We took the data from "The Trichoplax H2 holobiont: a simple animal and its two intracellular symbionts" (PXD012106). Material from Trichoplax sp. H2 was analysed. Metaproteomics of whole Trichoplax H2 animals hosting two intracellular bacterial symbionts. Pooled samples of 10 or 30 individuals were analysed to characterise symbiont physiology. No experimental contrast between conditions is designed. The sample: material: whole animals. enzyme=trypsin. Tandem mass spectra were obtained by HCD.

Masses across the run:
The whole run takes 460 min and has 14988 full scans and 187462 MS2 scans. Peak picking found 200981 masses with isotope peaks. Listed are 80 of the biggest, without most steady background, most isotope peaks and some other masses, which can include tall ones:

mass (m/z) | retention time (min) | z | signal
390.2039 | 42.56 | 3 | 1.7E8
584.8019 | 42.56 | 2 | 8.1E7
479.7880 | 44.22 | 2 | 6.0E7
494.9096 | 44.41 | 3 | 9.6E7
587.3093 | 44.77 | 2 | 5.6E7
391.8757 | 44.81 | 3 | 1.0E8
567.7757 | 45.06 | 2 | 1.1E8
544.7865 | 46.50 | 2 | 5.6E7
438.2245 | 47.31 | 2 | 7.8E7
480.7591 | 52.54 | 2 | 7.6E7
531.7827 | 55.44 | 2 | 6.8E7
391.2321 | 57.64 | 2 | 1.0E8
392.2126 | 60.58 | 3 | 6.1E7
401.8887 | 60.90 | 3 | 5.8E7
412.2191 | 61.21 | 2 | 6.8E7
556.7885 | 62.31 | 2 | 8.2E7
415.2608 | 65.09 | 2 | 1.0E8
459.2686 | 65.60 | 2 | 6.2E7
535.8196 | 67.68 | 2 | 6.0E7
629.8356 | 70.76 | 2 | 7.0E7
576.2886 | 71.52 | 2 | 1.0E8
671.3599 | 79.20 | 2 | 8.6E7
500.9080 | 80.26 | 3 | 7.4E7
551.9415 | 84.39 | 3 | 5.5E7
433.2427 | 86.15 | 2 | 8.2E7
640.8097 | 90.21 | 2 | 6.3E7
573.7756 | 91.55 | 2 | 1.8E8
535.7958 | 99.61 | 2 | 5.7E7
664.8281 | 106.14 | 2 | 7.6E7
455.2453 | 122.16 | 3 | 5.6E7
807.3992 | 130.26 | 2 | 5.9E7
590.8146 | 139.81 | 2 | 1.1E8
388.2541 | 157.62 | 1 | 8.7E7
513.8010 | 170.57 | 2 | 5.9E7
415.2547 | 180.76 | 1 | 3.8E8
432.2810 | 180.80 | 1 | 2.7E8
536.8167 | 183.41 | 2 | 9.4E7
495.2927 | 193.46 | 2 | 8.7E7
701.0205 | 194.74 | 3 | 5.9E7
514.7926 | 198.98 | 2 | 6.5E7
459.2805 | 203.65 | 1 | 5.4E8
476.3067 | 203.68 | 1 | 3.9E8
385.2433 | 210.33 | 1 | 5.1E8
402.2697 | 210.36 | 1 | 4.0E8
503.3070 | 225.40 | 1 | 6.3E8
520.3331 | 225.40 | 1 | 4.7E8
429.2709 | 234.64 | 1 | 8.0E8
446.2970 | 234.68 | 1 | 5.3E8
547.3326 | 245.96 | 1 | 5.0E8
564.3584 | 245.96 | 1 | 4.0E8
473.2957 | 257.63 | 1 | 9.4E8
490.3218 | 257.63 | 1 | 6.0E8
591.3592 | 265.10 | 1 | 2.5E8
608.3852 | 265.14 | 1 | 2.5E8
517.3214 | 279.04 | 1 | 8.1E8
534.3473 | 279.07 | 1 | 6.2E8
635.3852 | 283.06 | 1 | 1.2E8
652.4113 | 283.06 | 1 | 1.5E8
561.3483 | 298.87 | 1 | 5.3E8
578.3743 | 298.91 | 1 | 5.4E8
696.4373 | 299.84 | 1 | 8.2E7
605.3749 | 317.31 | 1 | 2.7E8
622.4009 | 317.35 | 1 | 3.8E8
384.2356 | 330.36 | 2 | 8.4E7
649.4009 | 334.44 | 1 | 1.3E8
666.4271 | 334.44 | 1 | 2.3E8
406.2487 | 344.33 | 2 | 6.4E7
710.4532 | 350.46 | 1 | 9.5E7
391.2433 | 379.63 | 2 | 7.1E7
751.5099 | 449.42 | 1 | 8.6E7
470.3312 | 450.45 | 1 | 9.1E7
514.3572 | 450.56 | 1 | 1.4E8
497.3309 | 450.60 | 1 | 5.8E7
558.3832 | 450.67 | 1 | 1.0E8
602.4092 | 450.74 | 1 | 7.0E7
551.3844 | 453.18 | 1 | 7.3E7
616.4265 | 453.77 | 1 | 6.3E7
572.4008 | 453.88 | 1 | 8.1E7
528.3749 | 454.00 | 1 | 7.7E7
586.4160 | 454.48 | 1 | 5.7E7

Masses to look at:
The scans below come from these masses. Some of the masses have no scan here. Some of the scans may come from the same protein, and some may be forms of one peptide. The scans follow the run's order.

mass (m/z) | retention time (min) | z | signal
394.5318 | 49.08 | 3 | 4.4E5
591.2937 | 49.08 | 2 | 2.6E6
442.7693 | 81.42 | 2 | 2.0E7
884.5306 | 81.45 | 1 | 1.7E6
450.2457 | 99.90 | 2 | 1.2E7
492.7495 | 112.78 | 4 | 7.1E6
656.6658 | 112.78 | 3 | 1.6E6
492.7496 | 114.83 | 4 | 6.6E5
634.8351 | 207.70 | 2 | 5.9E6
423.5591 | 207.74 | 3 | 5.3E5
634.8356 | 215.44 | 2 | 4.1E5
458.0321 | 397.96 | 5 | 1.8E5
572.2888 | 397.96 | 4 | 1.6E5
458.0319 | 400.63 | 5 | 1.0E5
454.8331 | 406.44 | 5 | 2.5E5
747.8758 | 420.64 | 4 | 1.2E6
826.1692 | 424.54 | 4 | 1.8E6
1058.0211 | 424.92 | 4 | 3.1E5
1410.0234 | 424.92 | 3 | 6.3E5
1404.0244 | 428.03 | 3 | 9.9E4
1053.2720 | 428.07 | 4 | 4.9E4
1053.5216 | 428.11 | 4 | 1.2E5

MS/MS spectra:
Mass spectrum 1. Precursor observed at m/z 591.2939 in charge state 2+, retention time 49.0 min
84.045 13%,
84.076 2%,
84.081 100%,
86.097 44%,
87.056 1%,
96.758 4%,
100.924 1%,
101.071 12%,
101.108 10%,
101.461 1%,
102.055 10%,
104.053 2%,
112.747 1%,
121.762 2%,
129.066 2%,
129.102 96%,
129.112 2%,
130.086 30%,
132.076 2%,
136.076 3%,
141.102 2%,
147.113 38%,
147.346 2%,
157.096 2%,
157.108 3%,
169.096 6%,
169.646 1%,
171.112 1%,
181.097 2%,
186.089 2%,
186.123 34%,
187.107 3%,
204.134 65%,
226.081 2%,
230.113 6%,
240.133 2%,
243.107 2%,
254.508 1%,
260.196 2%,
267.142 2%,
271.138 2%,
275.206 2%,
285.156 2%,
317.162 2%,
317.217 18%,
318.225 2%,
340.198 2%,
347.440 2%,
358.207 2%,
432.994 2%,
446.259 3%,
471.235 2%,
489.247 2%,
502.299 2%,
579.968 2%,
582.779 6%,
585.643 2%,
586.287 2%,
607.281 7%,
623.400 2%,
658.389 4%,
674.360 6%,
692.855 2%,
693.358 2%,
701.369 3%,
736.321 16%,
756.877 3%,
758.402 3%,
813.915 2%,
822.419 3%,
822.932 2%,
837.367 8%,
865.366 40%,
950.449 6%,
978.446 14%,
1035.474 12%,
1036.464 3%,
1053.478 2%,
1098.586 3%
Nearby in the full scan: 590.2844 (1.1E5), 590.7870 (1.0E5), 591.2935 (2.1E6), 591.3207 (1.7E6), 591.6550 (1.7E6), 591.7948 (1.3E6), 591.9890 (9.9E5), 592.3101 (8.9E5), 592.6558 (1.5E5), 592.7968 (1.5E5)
Peak annotations: y1+ +K = 147.113, y2+ +G = 204.134, y3+ +L = 317.217, y4+ +E = 446.259, b5+ = 607.281, b6+ +E = 736.321, b7+ +E = 865.366, b8+ +L = 978.446, b9+ +G = 1035.474, y1-H2O+ = 129.102, y1-NH3+ = 130.086, y2-NH3+ = 187.107, y8-H2O+ = 950.449, a1+ = 129.112, a7+ = 837.367, p-NH3++ = 582.779, internal LG = 171.112, E-H2O immonium = 84.045, K-NH3 immonium = 84.081, L/I immonium = 86.097, K immonium = 101.108, E immonium = 102.055, Y immonium = 136.076
Proposed peptide: RGYTEEELGK
Posterior probability: 0.99
Not ruled out: none found
Protein: Dipeptidase (TRIADDRAFT_63860, B3RVF6, Trichoplax adhaerens)
Probable second peptide in the scan: KGATMGKPTNQGVNQLK, charge 3, m/z 591.32; its peaks: b2+ = 186.123, y2+ = 260.196, b4+ = 358.207, b5+ = 489.247, y4+ = 502.299, y6+ = 658.389, b7+ = 674.360, y10+ = 1098.586

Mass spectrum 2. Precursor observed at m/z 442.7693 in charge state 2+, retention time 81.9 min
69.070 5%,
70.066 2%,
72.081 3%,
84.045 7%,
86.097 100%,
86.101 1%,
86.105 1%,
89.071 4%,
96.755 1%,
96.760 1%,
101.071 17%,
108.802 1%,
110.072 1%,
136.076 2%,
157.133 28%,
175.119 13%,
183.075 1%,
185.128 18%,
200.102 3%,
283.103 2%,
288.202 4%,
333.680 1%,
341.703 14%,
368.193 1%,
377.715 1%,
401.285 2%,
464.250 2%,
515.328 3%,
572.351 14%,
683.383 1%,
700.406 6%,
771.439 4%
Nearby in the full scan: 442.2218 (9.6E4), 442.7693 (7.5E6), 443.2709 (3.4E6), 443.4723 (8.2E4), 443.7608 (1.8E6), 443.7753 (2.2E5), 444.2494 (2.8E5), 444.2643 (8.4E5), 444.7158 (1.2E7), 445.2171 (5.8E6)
Peak annotations: y1+ +R = 175.119, y2+ +L = 288.202, y3+ +L = 401.285, y4+ +N = 515.328, y5+ +G = 572.351, y6+ +Q = 700.406, y7+ +A = 771.439, b2+ +IA = 185.128, y6-NH3+ = 683.383, y7-NH3++ = 377.715, a2+ = 157.133, internal AQ = 200.102, Q-NH3 immonium = 84.045, L/I immonium = 86.097, Q immonium = 101.071
Proposed peptide: IAQGNLLR
Posterior probability: 0.99
Not ruled out: none found
Protein: Dipeptidase (TRIADDRAFT_63860, B3RVF6, Trichoplax adhaerens)

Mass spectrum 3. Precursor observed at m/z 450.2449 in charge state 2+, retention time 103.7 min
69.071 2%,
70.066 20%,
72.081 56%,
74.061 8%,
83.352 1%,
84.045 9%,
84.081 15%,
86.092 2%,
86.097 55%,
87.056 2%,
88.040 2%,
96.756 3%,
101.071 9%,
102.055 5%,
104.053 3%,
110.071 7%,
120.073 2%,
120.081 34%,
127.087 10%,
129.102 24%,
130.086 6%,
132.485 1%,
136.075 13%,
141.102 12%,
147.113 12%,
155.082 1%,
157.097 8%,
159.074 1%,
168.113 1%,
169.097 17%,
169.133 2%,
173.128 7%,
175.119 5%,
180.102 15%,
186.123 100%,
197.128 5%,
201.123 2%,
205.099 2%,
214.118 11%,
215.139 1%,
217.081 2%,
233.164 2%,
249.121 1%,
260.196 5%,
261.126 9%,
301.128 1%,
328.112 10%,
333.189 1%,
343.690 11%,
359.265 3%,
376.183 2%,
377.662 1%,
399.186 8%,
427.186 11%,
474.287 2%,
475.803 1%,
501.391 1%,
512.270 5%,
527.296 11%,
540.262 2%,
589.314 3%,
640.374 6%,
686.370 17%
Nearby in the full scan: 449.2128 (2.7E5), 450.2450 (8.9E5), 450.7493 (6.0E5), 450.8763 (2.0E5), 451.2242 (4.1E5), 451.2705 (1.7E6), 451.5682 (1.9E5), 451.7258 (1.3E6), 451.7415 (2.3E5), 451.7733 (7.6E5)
Peak annotations: y1+ +K = 147.113, y2+ +L = 260.196, y3+ +V = 359.265, y4+ +D = 474.287, y5+ +D = 589.314, y6+ +P = 686.370, y6++ = 343.690, b2+ +NV = 214.118, y1-H2O+ = 129.102, y1-NH3+ = 130.086, a1+ = 87.056, a2+ = 186.123, internal VP-CO = 169.133, internal VP = 197.128, internal PDD = 328.112, internal PDDVL = 540.262, P immonium = 70.066, V immonium = 72.081, K-NH3 immonium = 84.081, L/I immonium = 86.097, D immonium = 88.040
Proposed peptide: NVPDDVLK
Posterior probability: 0.99
Not ruled out: none found
Protein: Dipeptidase (TRIADDRAFT_63860, B3RVF6, Trichoplax adhaerens)

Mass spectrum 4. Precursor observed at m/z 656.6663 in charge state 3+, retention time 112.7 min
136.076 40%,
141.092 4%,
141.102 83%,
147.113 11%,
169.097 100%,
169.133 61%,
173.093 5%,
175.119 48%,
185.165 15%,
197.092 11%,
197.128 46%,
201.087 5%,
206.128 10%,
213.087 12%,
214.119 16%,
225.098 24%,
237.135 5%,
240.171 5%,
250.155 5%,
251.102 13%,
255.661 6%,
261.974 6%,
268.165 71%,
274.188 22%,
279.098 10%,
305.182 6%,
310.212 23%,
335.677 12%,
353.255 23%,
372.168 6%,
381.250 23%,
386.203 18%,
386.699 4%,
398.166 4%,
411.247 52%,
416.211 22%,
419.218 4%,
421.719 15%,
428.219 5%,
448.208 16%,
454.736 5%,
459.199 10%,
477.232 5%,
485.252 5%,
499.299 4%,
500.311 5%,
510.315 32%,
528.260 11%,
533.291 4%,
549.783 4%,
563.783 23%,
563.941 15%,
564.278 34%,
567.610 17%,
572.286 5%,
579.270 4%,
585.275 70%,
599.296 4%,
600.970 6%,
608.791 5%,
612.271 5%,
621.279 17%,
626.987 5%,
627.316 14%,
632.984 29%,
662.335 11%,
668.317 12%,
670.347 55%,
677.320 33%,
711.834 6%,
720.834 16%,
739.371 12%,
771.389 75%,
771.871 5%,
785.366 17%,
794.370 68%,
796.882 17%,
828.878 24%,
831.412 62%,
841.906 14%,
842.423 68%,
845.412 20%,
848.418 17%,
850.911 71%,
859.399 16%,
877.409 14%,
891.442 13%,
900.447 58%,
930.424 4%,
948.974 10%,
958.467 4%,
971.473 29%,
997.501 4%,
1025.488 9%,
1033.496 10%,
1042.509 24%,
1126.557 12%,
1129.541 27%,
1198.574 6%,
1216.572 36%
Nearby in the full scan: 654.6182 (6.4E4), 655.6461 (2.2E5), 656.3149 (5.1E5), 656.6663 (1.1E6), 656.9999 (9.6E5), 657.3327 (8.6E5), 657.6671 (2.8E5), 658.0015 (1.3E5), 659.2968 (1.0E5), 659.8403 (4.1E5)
Peak annotations: y1+ +R = 175.119, y2+ +V = 274.188, y3+ +H = 411.247, y3++ = 206.128, y4+ +V = 510.315, y4++ = 255.661, y5+ +C[+57.0215] = 670.347, y5++ = 335.677, y6+ +T = 771.389, y6++ = 386.203, y7+ +A = 842.423, y7++ = 421.719, y8+ +E = 971.473, y9+ +A = 1042.509, y10+ +S = 1129.541, y11+ +S = 1216.572, y11++ = 608.791, y12++ +H = 677.320, y13++ +S = 720.834, y14++ +F = 794.370, y15++ +I = 850.911, y15+++ = 567.610, y16++ +V = 900.447, y17++ +P = 948.974, y17+++ = 632.984, b2+ +AP = 169.097, b3+ +V = 268.165, b4+ +I = 381.250, b11+ = 1126.557, b11++ = 563.783, b12++ +A = 599.296, y8-H2O++ = 477.232, y9-NH3+ = 1025.488, y11-H2O+ = 1198.574, y12-H2O++ = 668.317, y13-H2O++ = 711.834, y14-H2O++ = 785.366, y15-H2O++ = 841.906, y16-H2O++ = 891.442, b3-H2O+ = 250.155, b9-H2O++ = 454.736, a2+ = 141.102, a3+ = 240.171, a4+ = 353.255, internal PV-CO = 169.133, internal AT = 173.093, internal PV = 197.128, internal AE = 201.087, internal SH = 225.098, internal VH = 237.135, internal PVI = 310.212, internal FSH = 372.168, internal FSHS = 459.199, internal IFSH = 485.252
Proposed peptide: APVIFSHSSAEATC[+57.0215]VHVR
Posterior probability: 0.99
Not ruled out: none found
Protein: Dipeptidase (TRIADDRAFT_63860, B3RVF6, Trichoplax adhaerens)

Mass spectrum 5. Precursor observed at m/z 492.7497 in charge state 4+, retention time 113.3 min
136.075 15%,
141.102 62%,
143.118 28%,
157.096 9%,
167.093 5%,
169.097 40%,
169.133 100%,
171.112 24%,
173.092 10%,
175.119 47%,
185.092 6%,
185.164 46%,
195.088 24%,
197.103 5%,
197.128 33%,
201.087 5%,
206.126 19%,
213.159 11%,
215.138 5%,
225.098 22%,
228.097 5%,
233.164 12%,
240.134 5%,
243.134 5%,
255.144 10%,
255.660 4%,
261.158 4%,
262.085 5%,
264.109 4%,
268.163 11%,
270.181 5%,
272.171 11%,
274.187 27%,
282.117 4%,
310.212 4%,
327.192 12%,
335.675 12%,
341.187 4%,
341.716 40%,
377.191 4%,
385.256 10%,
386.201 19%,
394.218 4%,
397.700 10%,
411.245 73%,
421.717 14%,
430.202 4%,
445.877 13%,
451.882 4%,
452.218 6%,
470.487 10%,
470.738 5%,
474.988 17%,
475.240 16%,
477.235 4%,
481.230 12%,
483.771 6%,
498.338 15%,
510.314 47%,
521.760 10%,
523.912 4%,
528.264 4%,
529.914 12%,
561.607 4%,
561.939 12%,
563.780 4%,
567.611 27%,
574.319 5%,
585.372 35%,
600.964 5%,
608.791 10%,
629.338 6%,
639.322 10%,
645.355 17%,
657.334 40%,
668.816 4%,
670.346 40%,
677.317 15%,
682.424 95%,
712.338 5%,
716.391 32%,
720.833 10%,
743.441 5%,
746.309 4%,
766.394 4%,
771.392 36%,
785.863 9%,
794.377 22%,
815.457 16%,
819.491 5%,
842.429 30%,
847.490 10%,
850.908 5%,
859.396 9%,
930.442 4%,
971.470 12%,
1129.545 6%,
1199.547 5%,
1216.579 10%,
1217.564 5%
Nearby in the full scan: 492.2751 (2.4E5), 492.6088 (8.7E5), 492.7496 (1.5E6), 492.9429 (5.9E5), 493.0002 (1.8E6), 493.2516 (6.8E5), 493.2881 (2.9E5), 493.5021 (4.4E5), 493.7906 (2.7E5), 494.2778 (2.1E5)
Same neutral mass as scan 4, in a different charge state. Shared peaks include that scan's y10+, y11+, y11++, y12++, y13++, y14++, y15++ and y15+++.
Peak annotations: y1+ +R = 175.119, y2+ +V = 274.187, y3+ +H = 411.245, y3++ = 206.126, y4+ +V = 510.314, y4++ = 255.660, y5+ +C[+57.0215] = 670.346, y5++ = 335.675, y6+ +T = 771.392, y6++ = 386.201, y7+ +A = 842.429, y7++ = 421.717, y8+ +E = 971.470, y9++ +A = 521.760, y10+ +S = 1129.545, y10+++ = 377.191, y11+ +S = 1216.579, y11++ = 608.791, y12++ +H = 677.317, y12+++ = 451.882, y13++ +S = 720.833, y14++ +F = 794.377, y14+++ = 529.914, y15++ +I = 850.908, y15+++ = 567.611, y17++++ +PV = 474.988, b2+ +AP = 169.097, b3+ +V = 268.163, b11++ = 563.780, y3-NH3+ = 394.218, y8-H2O++ = 477.235, y11-NH3+ = 1199.547, y14-NH3++ = 785.863, a2+ = 141.102, internal PV-CO = 169.133, internal AT = 173.092, internal VI-CO = 185.164, internal SH-CO = 197.103, internal PV = 197.128, internal AE = 201.087, internal VI = 213.159, internal SH = 225.098, internal IF-CO = 233.164, internal IF = 261.158, internal TC[+57.0215] = 262.085, internal PVI = 310.212, y12+++ isotope = 452.218, y17++++ isotope = 475.240
Proposed peptide: APVIFSHSSAEATC[+57.0215]VHVR
Posterior probability: 0.99
Not ruled out: none found
Protein: Dipeptidase (TRIADDRAFT_63860, B3RVF6, Trichoplax adhaerens)
Probable second peptide in the scan: HGSIVYHPSILPR, charge 3, m/z 492.61; its peaks: b2+ = 195.088, y2+ = 272.171, y3+ = 385.256, y4+ = 498.338, y5+ = 585.372, b6+ = 657.334, y6+ = 682.424

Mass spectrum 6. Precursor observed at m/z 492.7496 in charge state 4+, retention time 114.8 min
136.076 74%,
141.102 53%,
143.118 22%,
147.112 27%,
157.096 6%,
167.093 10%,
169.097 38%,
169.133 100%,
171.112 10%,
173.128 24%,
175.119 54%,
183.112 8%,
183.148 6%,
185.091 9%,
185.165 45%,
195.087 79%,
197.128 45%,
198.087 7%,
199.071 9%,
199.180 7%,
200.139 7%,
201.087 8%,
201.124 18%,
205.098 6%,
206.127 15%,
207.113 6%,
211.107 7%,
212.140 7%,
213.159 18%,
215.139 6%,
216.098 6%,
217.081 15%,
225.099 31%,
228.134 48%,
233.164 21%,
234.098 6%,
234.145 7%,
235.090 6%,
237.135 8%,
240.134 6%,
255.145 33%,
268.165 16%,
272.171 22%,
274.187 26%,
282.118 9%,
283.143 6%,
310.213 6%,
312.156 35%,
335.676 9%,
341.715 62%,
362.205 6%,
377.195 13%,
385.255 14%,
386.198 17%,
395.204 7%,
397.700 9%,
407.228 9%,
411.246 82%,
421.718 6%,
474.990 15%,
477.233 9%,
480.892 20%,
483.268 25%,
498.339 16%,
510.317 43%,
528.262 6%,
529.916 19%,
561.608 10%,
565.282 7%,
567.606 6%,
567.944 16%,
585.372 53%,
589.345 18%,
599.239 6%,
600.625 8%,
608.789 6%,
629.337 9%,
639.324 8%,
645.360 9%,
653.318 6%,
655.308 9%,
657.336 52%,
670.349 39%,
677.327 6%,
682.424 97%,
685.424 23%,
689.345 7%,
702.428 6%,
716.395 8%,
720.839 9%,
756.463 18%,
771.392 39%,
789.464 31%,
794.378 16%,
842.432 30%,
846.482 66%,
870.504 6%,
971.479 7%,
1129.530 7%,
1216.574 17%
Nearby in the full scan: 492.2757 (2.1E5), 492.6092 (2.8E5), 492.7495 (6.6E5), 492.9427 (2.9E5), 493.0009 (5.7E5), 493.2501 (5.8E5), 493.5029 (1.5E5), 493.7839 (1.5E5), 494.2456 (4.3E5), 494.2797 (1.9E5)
The same precursor as scan 5, but 2 min later. Recurring here: that scan's y11+, y11++, y12++, y13++, y14++, y14+++, y15+++ and y17++++.
Peak annotations: y1+ +R = 175.119, y2+ +V = 274.187, y3+ +H = 411.246, y3++ = 206.127, y4+ +V = 510.317, y5+ +C[+57.0215] = 670.349, y5++ = 335.676, y6+ +T = 771.392, y6++ = 386.198, y7+ +A = 842.432, y7++ = 421.718, y8+ +E = 971.479, y10+ +SA = 1129.530, y10++ = 565.282, y11+ +S = 1216.574, y11++ = 608.789, y12++ +H = 677.327, y13++ +S = 720.839, y13+++ = 480.892, y14++ +F = 794.378, y14+++ = 529.916, y15+++ +I = 567.606, y16+++ +V = 600.625, y17++++ +P = 474.990, b2+ +AP = 169.097, b3+ +V = 268.165, y5-NH3+ = 653.318, y6-H2O++ = 377.195, y8-H2O++ = 477.233, a2+ = 141.102, internal PVI = 310.213
Proposed peptide: APVIFSHSSAEATC[+57.0215]VHVR
Posterior probability: 0.99
Not ruled out: none found
Protein: Dipeptidase (TRIADDRAFT_63860, B3RVF6, Trichoplax adhaerens)
Probable second peptide in the scan: HGSIVYHPSILPR, charge 3, m/z 492.61; its peaks: b2+ = 195.087, y2+ = 272.171, b3+ = 282.118, y3+ = 385.255, b4+ = 395.204, y4+ = 498.339, y5+ = 585.372, b6+ = 657.336, y6+ = 682.424

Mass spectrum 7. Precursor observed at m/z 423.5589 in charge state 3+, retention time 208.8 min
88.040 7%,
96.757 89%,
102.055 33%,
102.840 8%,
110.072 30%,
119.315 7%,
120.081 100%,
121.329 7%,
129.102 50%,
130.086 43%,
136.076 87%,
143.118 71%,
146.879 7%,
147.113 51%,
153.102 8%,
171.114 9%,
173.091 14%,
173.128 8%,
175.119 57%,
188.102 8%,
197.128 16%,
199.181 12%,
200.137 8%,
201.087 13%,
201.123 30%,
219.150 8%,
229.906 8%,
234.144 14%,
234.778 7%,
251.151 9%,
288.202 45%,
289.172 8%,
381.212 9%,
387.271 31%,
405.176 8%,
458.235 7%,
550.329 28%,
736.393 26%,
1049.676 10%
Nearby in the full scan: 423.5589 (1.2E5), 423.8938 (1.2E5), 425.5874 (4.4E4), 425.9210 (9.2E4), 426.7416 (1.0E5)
Peak annotations: y1+ +R = 175.119, y2+ +I = 288.202, y3+ +V = 387.271, y4+ +Y = 550.329, y6+ +GE = 736.393, b2+ +GL = 171.114, b2-H2O+ = 153.102, a2+ = 143.118, E immonium = 102.055, F immonium = 120.081, Y immonium = 136.076
Proposed peptide: GLNTFGEYVIR
Posterior probability: 0.99
Not ruled out: none found
Protein: Dipeptidase (TRIADDRAFT_63860, B3RVF6, Trichoplax adhaerens)

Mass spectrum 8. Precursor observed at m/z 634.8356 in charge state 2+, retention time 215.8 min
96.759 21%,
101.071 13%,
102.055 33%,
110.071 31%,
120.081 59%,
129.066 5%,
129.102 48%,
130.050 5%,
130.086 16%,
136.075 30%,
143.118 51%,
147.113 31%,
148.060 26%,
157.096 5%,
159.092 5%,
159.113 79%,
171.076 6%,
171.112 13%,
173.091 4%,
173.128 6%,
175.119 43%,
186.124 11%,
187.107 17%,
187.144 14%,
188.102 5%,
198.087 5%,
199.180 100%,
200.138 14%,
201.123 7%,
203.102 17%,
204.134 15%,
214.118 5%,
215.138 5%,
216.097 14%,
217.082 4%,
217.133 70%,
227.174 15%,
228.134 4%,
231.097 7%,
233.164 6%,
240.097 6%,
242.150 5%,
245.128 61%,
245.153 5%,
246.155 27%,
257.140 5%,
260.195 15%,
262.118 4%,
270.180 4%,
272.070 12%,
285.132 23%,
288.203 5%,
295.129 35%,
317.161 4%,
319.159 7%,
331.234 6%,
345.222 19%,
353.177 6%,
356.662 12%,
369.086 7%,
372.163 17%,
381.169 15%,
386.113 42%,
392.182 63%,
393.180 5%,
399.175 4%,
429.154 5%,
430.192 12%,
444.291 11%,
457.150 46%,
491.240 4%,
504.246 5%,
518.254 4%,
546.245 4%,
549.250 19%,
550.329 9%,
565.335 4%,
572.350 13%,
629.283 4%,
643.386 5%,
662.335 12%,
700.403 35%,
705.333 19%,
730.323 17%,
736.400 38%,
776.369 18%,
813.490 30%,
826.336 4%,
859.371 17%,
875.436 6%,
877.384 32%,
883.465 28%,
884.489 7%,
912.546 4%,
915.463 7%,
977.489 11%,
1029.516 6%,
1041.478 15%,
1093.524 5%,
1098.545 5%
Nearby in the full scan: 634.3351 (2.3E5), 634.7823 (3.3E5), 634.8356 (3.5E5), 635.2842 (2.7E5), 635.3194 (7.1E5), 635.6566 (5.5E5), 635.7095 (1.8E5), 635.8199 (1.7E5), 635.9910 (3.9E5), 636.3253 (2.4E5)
Same neutral mass as scan 7, at another charge, but 7 min later. Recurring here: scan 7's b2+, y1+, y2+, y4+ and y6+.
Peak annotations: y1+ +R = 175.119, y2+ +I = 288.203, y4+ +YV = 550.329, y6+ +GE = 736.400, y7+ +F = 883.465, y9+ +NT = 1098.545, b2+ +GL = 171.112, a2+ = 143.118, E immonium = 102.055, F immonium = 120.081, Y immonium = 136.075
Proposed peptide: GLNTFGEYVIR
Posterior probability: 0.99
Not ruled out: none found
Protein: Dipeptidase (TRIADDRAFT_63860, B3RVF6, Trichoplax adhaerens)
Probable second peptide in the scan: SVYAHFPINVNITEDGK, charge 3, m/z 635.32; its peaks: y1+ = 147.113, b2+ = 187.107, y2+ = 204.134, y3+ = 319.159, y5+ = 549.250, y6+ = 662.335, b6+ = 705.333, b9+ = 1029.516

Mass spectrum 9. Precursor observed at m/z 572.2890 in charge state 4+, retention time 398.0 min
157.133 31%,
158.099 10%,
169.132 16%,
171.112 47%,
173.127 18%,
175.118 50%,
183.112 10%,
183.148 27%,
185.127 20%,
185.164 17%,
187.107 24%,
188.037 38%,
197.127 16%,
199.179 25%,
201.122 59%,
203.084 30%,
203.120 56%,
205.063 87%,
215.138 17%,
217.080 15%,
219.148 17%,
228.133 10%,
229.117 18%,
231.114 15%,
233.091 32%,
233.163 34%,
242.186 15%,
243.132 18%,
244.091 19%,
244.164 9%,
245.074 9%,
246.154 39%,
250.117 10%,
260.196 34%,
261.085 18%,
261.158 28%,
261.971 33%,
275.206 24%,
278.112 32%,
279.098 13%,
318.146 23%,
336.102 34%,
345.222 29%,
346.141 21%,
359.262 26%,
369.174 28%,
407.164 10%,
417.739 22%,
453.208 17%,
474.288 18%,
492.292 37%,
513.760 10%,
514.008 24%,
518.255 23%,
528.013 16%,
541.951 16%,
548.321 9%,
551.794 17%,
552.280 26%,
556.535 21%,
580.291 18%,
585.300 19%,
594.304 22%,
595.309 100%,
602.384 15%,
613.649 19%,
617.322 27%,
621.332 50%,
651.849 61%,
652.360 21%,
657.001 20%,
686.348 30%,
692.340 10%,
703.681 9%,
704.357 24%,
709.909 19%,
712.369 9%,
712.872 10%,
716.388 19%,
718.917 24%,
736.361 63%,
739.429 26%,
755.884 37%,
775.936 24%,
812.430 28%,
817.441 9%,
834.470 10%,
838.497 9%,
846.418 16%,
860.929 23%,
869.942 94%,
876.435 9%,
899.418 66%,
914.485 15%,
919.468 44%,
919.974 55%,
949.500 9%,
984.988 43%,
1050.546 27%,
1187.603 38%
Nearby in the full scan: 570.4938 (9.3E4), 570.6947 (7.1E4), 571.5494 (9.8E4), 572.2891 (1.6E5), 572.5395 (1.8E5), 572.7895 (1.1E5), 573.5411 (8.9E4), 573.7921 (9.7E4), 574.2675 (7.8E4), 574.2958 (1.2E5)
Peak annotations: y2+ +LK = 260.196, y3+ +V = 359.262, y4+ +D = 474.288, y5+ +K = 602.384, y7+ +TM = 834.470, y7++ = 417.739, y8+ +D = 949.500, y9+ +T = 1050.546, y10+ +H = 1187.603, y10++ = 594.304, y12++ +HV = 712.369, y13++ +S = 755.884, y14++ +I = 812.430, y14+++ = 541.951, y15++ +D = 869.942, y15+++ = 580.291, y16++ +V = 919.468, y17++ +M = 984.988, y17+++ = 657.001, b2+ +LG = 171.112, b3+ +M[+15.9949] = 318.146, y2-H2O+ = 242.186, y6-NH3+ = 716.388, y7-NH3+ = 817.441, y10-H2O++ = 585.300, y15-H2O++ = 860.929, internal GM[+15.9949]M = 336.102, internal MVD = 346.141, internal DISH = 453.208, y12++ isotope = 712.872, y16++ isotope = 919.974
Proposed peptide: LGM[+15.9949]MVDISHVHTDTMKDVLK
Posterior probability: 0.90
Not ruled out: LGMM[+15.9949]VDISHVHTDTMKDVLK - 0.10
The fragments leave the site open.
Protein: Dipeptidase (TRIADDRAFT_63860, B3RVF6, Trichoplax adhaerens)

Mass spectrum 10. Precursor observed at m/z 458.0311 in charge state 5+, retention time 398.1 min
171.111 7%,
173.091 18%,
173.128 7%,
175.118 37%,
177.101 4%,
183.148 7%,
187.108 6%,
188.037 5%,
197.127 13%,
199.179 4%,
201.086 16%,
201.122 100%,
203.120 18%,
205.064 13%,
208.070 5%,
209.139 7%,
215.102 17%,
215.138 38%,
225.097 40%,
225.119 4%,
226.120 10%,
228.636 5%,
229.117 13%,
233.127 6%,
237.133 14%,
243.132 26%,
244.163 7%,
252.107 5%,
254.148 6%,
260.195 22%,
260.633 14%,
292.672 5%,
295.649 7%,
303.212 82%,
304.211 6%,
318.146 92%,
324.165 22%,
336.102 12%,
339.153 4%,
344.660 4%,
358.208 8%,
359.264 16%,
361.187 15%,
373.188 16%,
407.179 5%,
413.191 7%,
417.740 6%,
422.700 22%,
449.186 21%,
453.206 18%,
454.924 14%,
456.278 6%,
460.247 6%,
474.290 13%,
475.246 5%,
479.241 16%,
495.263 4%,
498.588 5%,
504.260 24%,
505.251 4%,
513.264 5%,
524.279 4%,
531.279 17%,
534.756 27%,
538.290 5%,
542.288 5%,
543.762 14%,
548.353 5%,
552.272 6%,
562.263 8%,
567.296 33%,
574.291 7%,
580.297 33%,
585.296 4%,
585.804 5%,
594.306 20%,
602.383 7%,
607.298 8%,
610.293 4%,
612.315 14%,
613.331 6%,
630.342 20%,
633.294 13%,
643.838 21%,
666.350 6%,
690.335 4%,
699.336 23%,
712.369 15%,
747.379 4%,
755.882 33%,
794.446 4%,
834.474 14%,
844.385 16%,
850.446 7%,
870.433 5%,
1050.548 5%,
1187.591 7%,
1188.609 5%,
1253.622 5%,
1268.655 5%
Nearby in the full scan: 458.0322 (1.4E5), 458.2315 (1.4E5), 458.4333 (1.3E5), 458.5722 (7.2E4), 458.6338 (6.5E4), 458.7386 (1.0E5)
Same neutral mass as scan 9, at another charge and at about the same time. Shared peaks include that scan's y7+, y7++, y9+, y10+, y10++, y12++, y13++ and y15+++.
Peak annotations: y2+ +LK = 260.195, y3+ +V = 359.264, y4+ +D = 474.290, y5+ +K = 602.383, y7+ +TM = 834.474, y7++ = 417.740, y8++ +D = 475.246, y9+ +T = 1050.548, y10+ +H = 1187.591, y10++ = 594.306, y11++ +V = 643.838, y12++ +H = 712.369, y13++ +S = 755.882, y13+++ = 504.260, y15+++ +DI = 580.297, b2+ +LG = 171.111, b3+ +M[+15.9949] = 318.146, b4+ +M = 449.186, y4-H2O+ = 456.278, y6-H2O++ = 358.208, y10-H2O++ = 585.296, y11-H2O+ = 1268.655, y13-NH3++ = 747.379, b3-CH4SO+ = 254.148, internal SHV = 324.165, internal GM[+15.9949]M = 336.102, internal TMK = 361.187, internal DISH = 453.206
Proposed peptide: LGM[+15.9949]MVDISHVHTDTMKDVLK
Posterior probability: 0.90
Not ruled out: LGMM[+15.9949]VDISHVHTDTMKDVLK - 0.10
The fragments leave the site open.
Protein: Dipeptidase (TRIADDRAFT_63860, B3RVF6, Trichoplax adhaerens)

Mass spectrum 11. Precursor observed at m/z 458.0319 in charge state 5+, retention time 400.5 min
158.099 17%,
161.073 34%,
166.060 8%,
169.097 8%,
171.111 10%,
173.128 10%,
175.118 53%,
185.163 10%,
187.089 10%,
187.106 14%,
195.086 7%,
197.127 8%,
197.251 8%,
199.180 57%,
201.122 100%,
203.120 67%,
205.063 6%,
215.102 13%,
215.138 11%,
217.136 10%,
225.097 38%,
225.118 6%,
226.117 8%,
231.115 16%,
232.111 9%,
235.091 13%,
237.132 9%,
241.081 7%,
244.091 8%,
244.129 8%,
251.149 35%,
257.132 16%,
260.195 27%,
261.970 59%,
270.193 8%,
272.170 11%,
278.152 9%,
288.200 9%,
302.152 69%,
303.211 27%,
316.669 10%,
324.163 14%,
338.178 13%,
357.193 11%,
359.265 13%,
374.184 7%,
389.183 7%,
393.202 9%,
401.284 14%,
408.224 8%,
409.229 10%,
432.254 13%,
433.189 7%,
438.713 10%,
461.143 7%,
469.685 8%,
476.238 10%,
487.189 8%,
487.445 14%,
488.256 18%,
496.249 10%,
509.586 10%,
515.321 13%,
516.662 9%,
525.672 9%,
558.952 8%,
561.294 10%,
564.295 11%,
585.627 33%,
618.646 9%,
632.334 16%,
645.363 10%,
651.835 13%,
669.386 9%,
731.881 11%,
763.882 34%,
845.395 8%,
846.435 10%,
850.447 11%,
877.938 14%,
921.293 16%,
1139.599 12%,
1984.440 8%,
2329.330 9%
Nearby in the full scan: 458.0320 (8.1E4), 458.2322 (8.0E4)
Same neutral mass as scan 9, at another charge, but 2 min later. A modification may sit on another residue here, which would move the fragments between the two sites. Recurring here: that scan's b2+, y2+ and y3+.
Peak annotations: y2+ +LK = 260.195, y3+ +V = 359.265, y11++ = 651.835, y13++ +SH = 763.882, y13+++ = 509.586, y15++ +DI = 877.938, y15+++ = 585.627, y16+++ +V = 618.646, b2+ +LG = 171.111, b3+ +M = 302.152, b4+ +M = 433.189, y10-CH4SO+ = 1139.599, y13-CH4SO++ = 731.881
Proposed peptide: LGMMVDISHVHTDTM[+15.9949]KDVLK
Posterior probability: 0.90
Not ruled out: none found
Protein: Dipeptidase (TRIADDRAFT_63860, B3RVF6, Trichoplax adhaerens)

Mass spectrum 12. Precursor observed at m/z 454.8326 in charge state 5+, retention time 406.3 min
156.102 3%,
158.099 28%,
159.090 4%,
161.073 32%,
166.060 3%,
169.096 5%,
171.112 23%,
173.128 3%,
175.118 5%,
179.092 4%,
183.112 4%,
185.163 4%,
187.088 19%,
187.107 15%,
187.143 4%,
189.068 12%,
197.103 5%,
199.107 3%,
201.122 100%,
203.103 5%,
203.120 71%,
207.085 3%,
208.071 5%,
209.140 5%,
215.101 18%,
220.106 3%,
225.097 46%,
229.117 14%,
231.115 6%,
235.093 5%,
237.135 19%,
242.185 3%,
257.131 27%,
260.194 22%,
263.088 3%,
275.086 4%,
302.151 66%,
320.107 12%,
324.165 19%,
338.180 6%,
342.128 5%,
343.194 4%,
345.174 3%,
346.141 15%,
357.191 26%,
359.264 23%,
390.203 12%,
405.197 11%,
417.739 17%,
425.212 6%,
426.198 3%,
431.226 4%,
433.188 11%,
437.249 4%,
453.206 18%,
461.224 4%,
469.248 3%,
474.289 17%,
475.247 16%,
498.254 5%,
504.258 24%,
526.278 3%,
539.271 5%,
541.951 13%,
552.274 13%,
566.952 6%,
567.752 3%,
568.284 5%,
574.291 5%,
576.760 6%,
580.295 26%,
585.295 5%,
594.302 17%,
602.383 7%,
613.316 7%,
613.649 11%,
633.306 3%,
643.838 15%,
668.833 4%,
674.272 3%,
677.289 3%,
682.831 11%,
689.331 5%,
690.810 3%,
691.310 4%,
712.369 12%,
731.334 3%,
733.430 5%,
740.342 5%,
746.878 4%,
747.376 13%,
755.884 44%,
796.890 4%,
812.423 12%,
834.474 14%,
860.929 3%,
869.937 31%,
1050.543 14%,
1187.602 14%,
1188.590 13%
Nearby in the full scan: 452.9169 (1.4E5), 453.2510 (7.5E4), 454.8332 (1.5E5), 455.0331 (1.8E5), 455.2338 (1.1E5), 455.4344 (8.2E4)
Compared with scan 10, this peptide measures about 15.99 Da lighter. Shared peaks include scan 10's y9+, y10+, y10++, y11++, y12++, y13++, y13+++ and y15+++. Shifted by that mass: that scan's b3+ to 302.151, b4+ to 433.188.
Peak annotations: y2+ +LK = 260.194, y3+ +V = 359.264, y4+ +D = 474.289, y5+ +K = 602.383, y6+ +M = 733.430, y7+ +T = 834.474, y7++ = 417.739, y8++ +D = 475.247, y9+ +T = 1050.543, y10+ +H = 1187.602, y10++ = 594.302, y11++ +V = 643.838, y12++ +H = 712.369, y13++ +S = 755.884, y13+++ = 504.258, y14++ +I = 812.423, y14+++ = 541.951, y15++ +D = 869.937, y15+++ = 580.295, y16+++ +V = 613.316, b2+ +LG = 171.112, b3+ +M = 302.151, b4+ +M = 433.188, y2-H2O+ = 242.185, y10-H2O++ = 585.295, y13-H2O++ = 746.878, y13-NH3++ = 747.376, y15-H2O++ = 860.929, a4+ = 405.197, p++++ = 568.284, internal GMM = 320.107, internal SHV = 324.165, internal ISH = 338.180, internal KDV = 343.194, internal MVD = 346.141, internal ISHV = 437.249, internal DISH = 453.206, internal SHVH = 461.224, y16+++ isotope = 613.649
Proposed peptide: LGMMVDISHVHTDTMKDVLK
Posterior probability: 0.99
Not ruled out: none found
Protein: Dipeptidase (TRIADDRAFT_63860, B3RVF6, Trichoplax adhaerens)

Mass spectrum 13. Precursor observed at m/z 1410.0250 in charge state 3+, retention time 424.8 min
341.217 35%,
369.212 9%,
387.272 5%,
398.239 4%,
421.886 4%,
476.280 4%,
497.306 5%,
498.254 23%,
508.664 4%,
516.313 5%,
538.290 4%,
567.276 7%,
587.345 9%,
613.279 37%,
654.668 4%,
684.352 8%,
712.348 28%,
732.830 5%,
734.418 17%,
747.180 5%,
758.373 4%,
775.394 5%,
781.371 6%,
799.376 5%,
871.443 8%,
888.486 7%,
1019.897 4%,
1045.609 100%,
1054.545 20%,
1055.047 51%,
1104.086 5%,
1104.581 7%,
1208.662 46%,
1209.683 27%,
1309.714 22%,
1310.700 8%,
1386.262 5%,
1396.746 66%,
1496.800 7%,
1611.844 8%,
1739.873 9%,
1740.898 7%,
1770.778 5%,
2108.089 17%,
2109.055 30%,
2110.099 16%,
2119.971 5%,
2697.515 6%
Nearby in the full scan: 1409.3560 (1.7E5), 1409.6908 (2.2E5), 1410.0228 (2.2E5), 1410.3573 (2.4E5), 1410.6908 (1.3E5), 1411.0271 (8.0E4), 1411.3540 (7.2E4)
Peak annotations: y3+ +LVR = 387.272, y4+ +E = 516.313, y5+ +A = 587.345, y6+ +F = 734.418, y9+ +PTL = 1045.609, y10+ +Y = 1208.662, y11+ +T = 1309.714, y12+ +S = 1396.746, y15+ +EDV = 1739.873, y19+ = 2108.089, y19++ = 1054.545, y20++ +V = 1104.086, b3+ +NLI = 341.217, b4+ +G = 398.239, b5+ +V = 497.306, b7+ +DY = 775.394, b8+ +I = 888.486, b7-NH3+ = 758.373, b8-NH3+ = 871.443, internal PTGL = 369.212, internal PTGLE = 498.254, internal PTGLED = 613.279, y19++ isotope = 1055.047, y20++ isotope = 1104.581
Proposed peptide: NLIGVDYIGM[+15.9949]GADYDGVSYVPTGLEDVSTYPTLFAELVR isolated at M+2
Posterior probability: 0.90
Not ruled out: none found
Protein: Dipeptidase (TRIADDRAFT_63860, B3RVF6, Trichoplax adhaerens)

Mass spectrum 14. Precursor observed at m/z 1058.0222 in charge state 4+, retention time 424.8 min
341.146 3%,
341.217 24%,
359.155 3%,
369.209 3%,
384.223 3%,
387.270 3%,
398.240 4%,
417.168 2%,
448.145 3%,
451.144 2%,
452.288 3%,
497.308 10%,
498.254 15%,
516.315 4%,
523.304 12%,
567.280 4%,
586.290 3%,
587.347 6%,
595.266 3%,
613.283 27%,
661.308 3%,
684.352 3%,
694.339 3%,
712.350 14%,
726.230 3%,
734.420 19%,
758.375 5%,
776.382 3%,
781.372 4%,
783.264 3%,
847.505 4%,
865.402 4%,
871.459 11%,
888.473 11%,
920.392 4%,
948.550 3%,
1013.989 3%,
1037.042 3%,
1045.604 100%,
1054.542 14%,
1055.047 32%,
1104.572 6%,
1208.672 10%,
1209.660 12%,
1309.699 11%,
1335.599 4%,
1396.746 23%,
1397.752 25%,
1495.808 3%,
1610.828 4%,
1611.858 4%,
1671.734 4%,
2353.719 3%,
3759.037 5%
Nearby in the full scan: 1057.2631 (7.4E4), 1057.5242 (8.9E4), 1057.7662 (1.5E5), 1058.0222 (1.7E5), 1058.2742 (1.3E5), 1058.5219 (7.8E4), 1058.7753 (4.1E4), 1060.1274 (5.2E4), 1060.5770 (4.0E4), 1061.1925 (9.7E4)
Peak annotations: y3+ +LVR = 387.270, y4+ +E = 516.315, y5+ +A = 587.347, y6+ +F = 734.420, y7+ +L = 847.505, y8+ +T = 948.550, y9+ +P = 1045.604, y9++ = 523.304, y10+ +Y = 1208.672, y11+ +T = 1309.699, y12+ +S = 1396.746, y13+ +V = 1495.808, y14+ +D = 1610.828, y19++ = 1054.542, b3+ +NLI = 341.217, b4+ +G = 398.240, b5+ +V = 497.308, b8+ +DYI = 888.473, b13+ = 1335.599, b7-NH3+ = 758.375, b8-NH3+ = 871.459, internal DGVS = 359.155, internal PTGL = 369.209, internal DYDG = 451.144, internal PTGLE = 498.254, internal PTGLED = 613.283, y19++ isotope = 1055.047, y12+ isotope = 1397.752
Proposed peptide: NLIGVDYIGM[+15.9949]GADYDGVSYVPTGLEDVSTYPTLFAELVR isolated at M+3
Posterior probability: 0.90
Not ruled out: none found
Protein: Dipeptidase (TRIADDRAFT_63860, B3RVF6, Trichoplax adhaerens)

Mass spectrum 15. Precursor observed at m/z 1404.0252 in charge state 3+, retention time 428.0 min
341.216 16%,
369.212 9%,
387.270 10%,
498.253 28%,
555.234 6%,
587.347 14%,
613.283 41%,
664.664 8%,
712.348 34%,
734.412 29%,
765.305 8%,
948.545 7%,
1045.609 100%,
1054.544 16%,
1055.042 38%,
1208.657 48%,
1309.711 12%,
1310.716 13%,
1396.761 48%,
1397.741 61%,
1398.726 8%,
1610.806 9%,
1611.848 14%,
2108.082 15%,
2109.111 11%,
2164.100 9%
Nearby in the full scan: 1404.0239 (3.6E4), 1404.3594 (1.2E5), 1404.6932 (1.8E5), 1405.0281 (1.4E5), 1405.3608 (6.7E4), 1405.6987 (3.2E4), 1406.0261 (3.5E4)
Peak annotations: y3+ +LVR = 387.270, y5+ +AE = 587.347, y6+ +F = 734.412, y8+ +TL = 948.545, y9+ +P = 1045.609, y10+ +Y = 1208.657, y11+ +T = 1309.711, y12+ +S = 1396.761, y19+ = 2108.082, y19++ = 1054.544, b3+ +NLI = 341.216, internal PTGL = 369.212, internal PTGLE = 498.253, internal PTGLED = 613.283, y19++ isotope = 1055.042, y11+ isotope = 1310.716
Proposed peptide: NLIGVDYIGMGADYDGVSYVPTGLEDVSTYPTLFAELVR
Posterior probability: 0.90
Not ruled out: none found
Protein: Dipeptidase (TRIADDRAFT_63860, B3RVF6, Trichoplax adhaerens)

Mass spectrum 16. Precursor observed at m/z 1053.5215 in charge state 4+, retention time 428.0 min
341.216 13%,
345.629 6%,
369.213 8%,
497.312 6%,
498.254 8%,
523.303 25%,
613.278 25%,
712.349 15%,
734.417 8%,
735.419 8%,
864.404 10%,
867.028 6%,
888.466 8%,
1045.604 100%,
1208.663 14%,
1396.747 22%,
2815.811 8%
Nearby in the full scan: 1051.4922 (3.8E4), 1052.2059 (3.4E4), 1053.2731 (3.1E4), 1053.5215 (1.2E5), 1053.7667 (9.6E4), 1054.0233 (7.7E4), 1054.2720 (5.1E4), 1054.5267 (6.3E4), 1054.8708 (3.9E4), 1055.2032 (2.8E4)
Peak annotations: y6+ = 734.417, y9+ +PTL = 1045.604, y9++ = 523.303, y10+ +Y = 1208.663, y12+ +ST = 1396.747, b3+ +NLI = 341.216, b5+ +GV = 497.312, b8+ +DYI = 888.466, internal PTGL = 369.213, internal PTGLE = 498.254, internal PTGLED = 613.278, y6+ isotope = 735.419
Proposed peptide: NLIGVDYIGMGADYDGVSYVPTGLEDVSTYPTLFAELVR isolated at M+1
Posterior probability: 0.60
Not ruled out: another sequence or form - 0.40
Protein: Dipeptidase (TRIADDRAFT_63860, B3RVF6, Trichoplax adhaerens), if the peptide is right

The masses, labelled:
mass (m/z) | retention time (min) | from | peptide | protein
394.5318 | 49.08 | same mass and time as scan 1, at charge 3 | RGYTEEELGK | Dipeptidase (B3RVF6)
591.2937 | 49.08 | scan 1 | RGYTEEELGK | Dipeptidase (B3RVF6)
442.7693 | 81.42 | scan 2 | IAQGNLLR | Dipeptidase (B3RVF6)
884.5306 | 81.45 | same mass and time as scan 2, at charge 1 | IAQGNLLR | Dipeptidase (B3RVF6)
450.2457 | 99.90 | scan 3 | NVPDDVLK | Dipeptidase (B3RVF6)
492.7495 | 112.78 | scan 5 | APVIFSHSSAEATC[+57.0215]VHVR | Dipeptidase (B3RVF6)
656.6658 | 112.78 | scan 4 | APVIFSHSSAEATC[+57.0215]VHVR | Dipeptidase (B3RVF6)
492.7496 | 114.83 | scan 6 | APVIFSHSSAEATC[+57.0215]VHVR | Dipeptidase (B3RVF6)
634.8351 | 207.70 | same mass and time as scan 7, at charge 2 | GLNTFGEYVIR | Dipeptidase (B3RVF6)
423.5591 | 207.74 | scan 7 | GLNTFGEYVIR | Dipeptidase (B3RVF6)
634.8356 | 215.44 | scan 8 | GLNTFGEYVIR | Dipeptidase (B3RVF6)
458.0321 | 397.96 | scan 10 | LGM[+15.9949]MVDISHVHTDTMKDVLK (site uncertain) | Dipeptidase (B3RVF6)
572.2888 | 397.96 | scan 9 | LGM[+15.9949]MVDISHVHTDTMKDVLK (site uncertain) | Dipeptidase (B3RVF6)
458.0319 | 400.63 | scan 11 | LGMMVDISHVHTDTM[+15.9949]KDVLK | Dipeptidase (B3RVF6)
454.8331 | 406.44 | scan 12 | LGMMVDISHVHTDTMKDVLK | Dipeptidase (B3RVF6)
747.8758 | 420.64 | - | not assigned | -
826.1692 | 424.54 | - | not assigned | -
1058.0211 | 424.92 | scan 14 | NLIGVDYIGM[+15.9949]GADYDGVSYVPTGLEDVSTYPTLFAELVR isolated at M+3 | Dipeptidase (B3RVF6)
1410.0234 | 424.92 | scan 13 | NLIGVDYIGM[+15.9949]GADYDGVSYVPTGLEDVSTYPTLFAELVR isolated at M+2 | Dipeptidase (B3RVF6)
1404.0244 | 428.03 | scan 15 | NLIGVDYIGMGADYDGVSYVPTGLEDVSTYPTLFAELVR | Dipeptidase (B3RVF6)
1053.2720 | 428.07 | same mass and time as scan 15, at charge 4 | NLIGVDYIGMGADYDGVSYVPTGLEDVSTYPTLFAELVR | Dipeptidase (B3RVF6)
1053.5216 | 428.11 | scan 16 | NLIGVDYIGMGADYDGVSYVPTGLEDVSTYPTLFAELVR isolated at M+1 (uncertain) | Dipeptidase (B3RVF6), if the peptide is right

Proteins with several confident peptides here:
- Scans 1, 2, 3, 4, 5, 6, 7, 8, 9, 10, 11, 12, 13, 14 and 15: 7 peptides of Dipeptidase (TRIADDRAFT_63860, B3RVF6, Trichoplax adhaerens). These scans cover residues 195-205, 210-229, 233-258 and 296-352 of its 387 residues. Scan 16 may belong here too.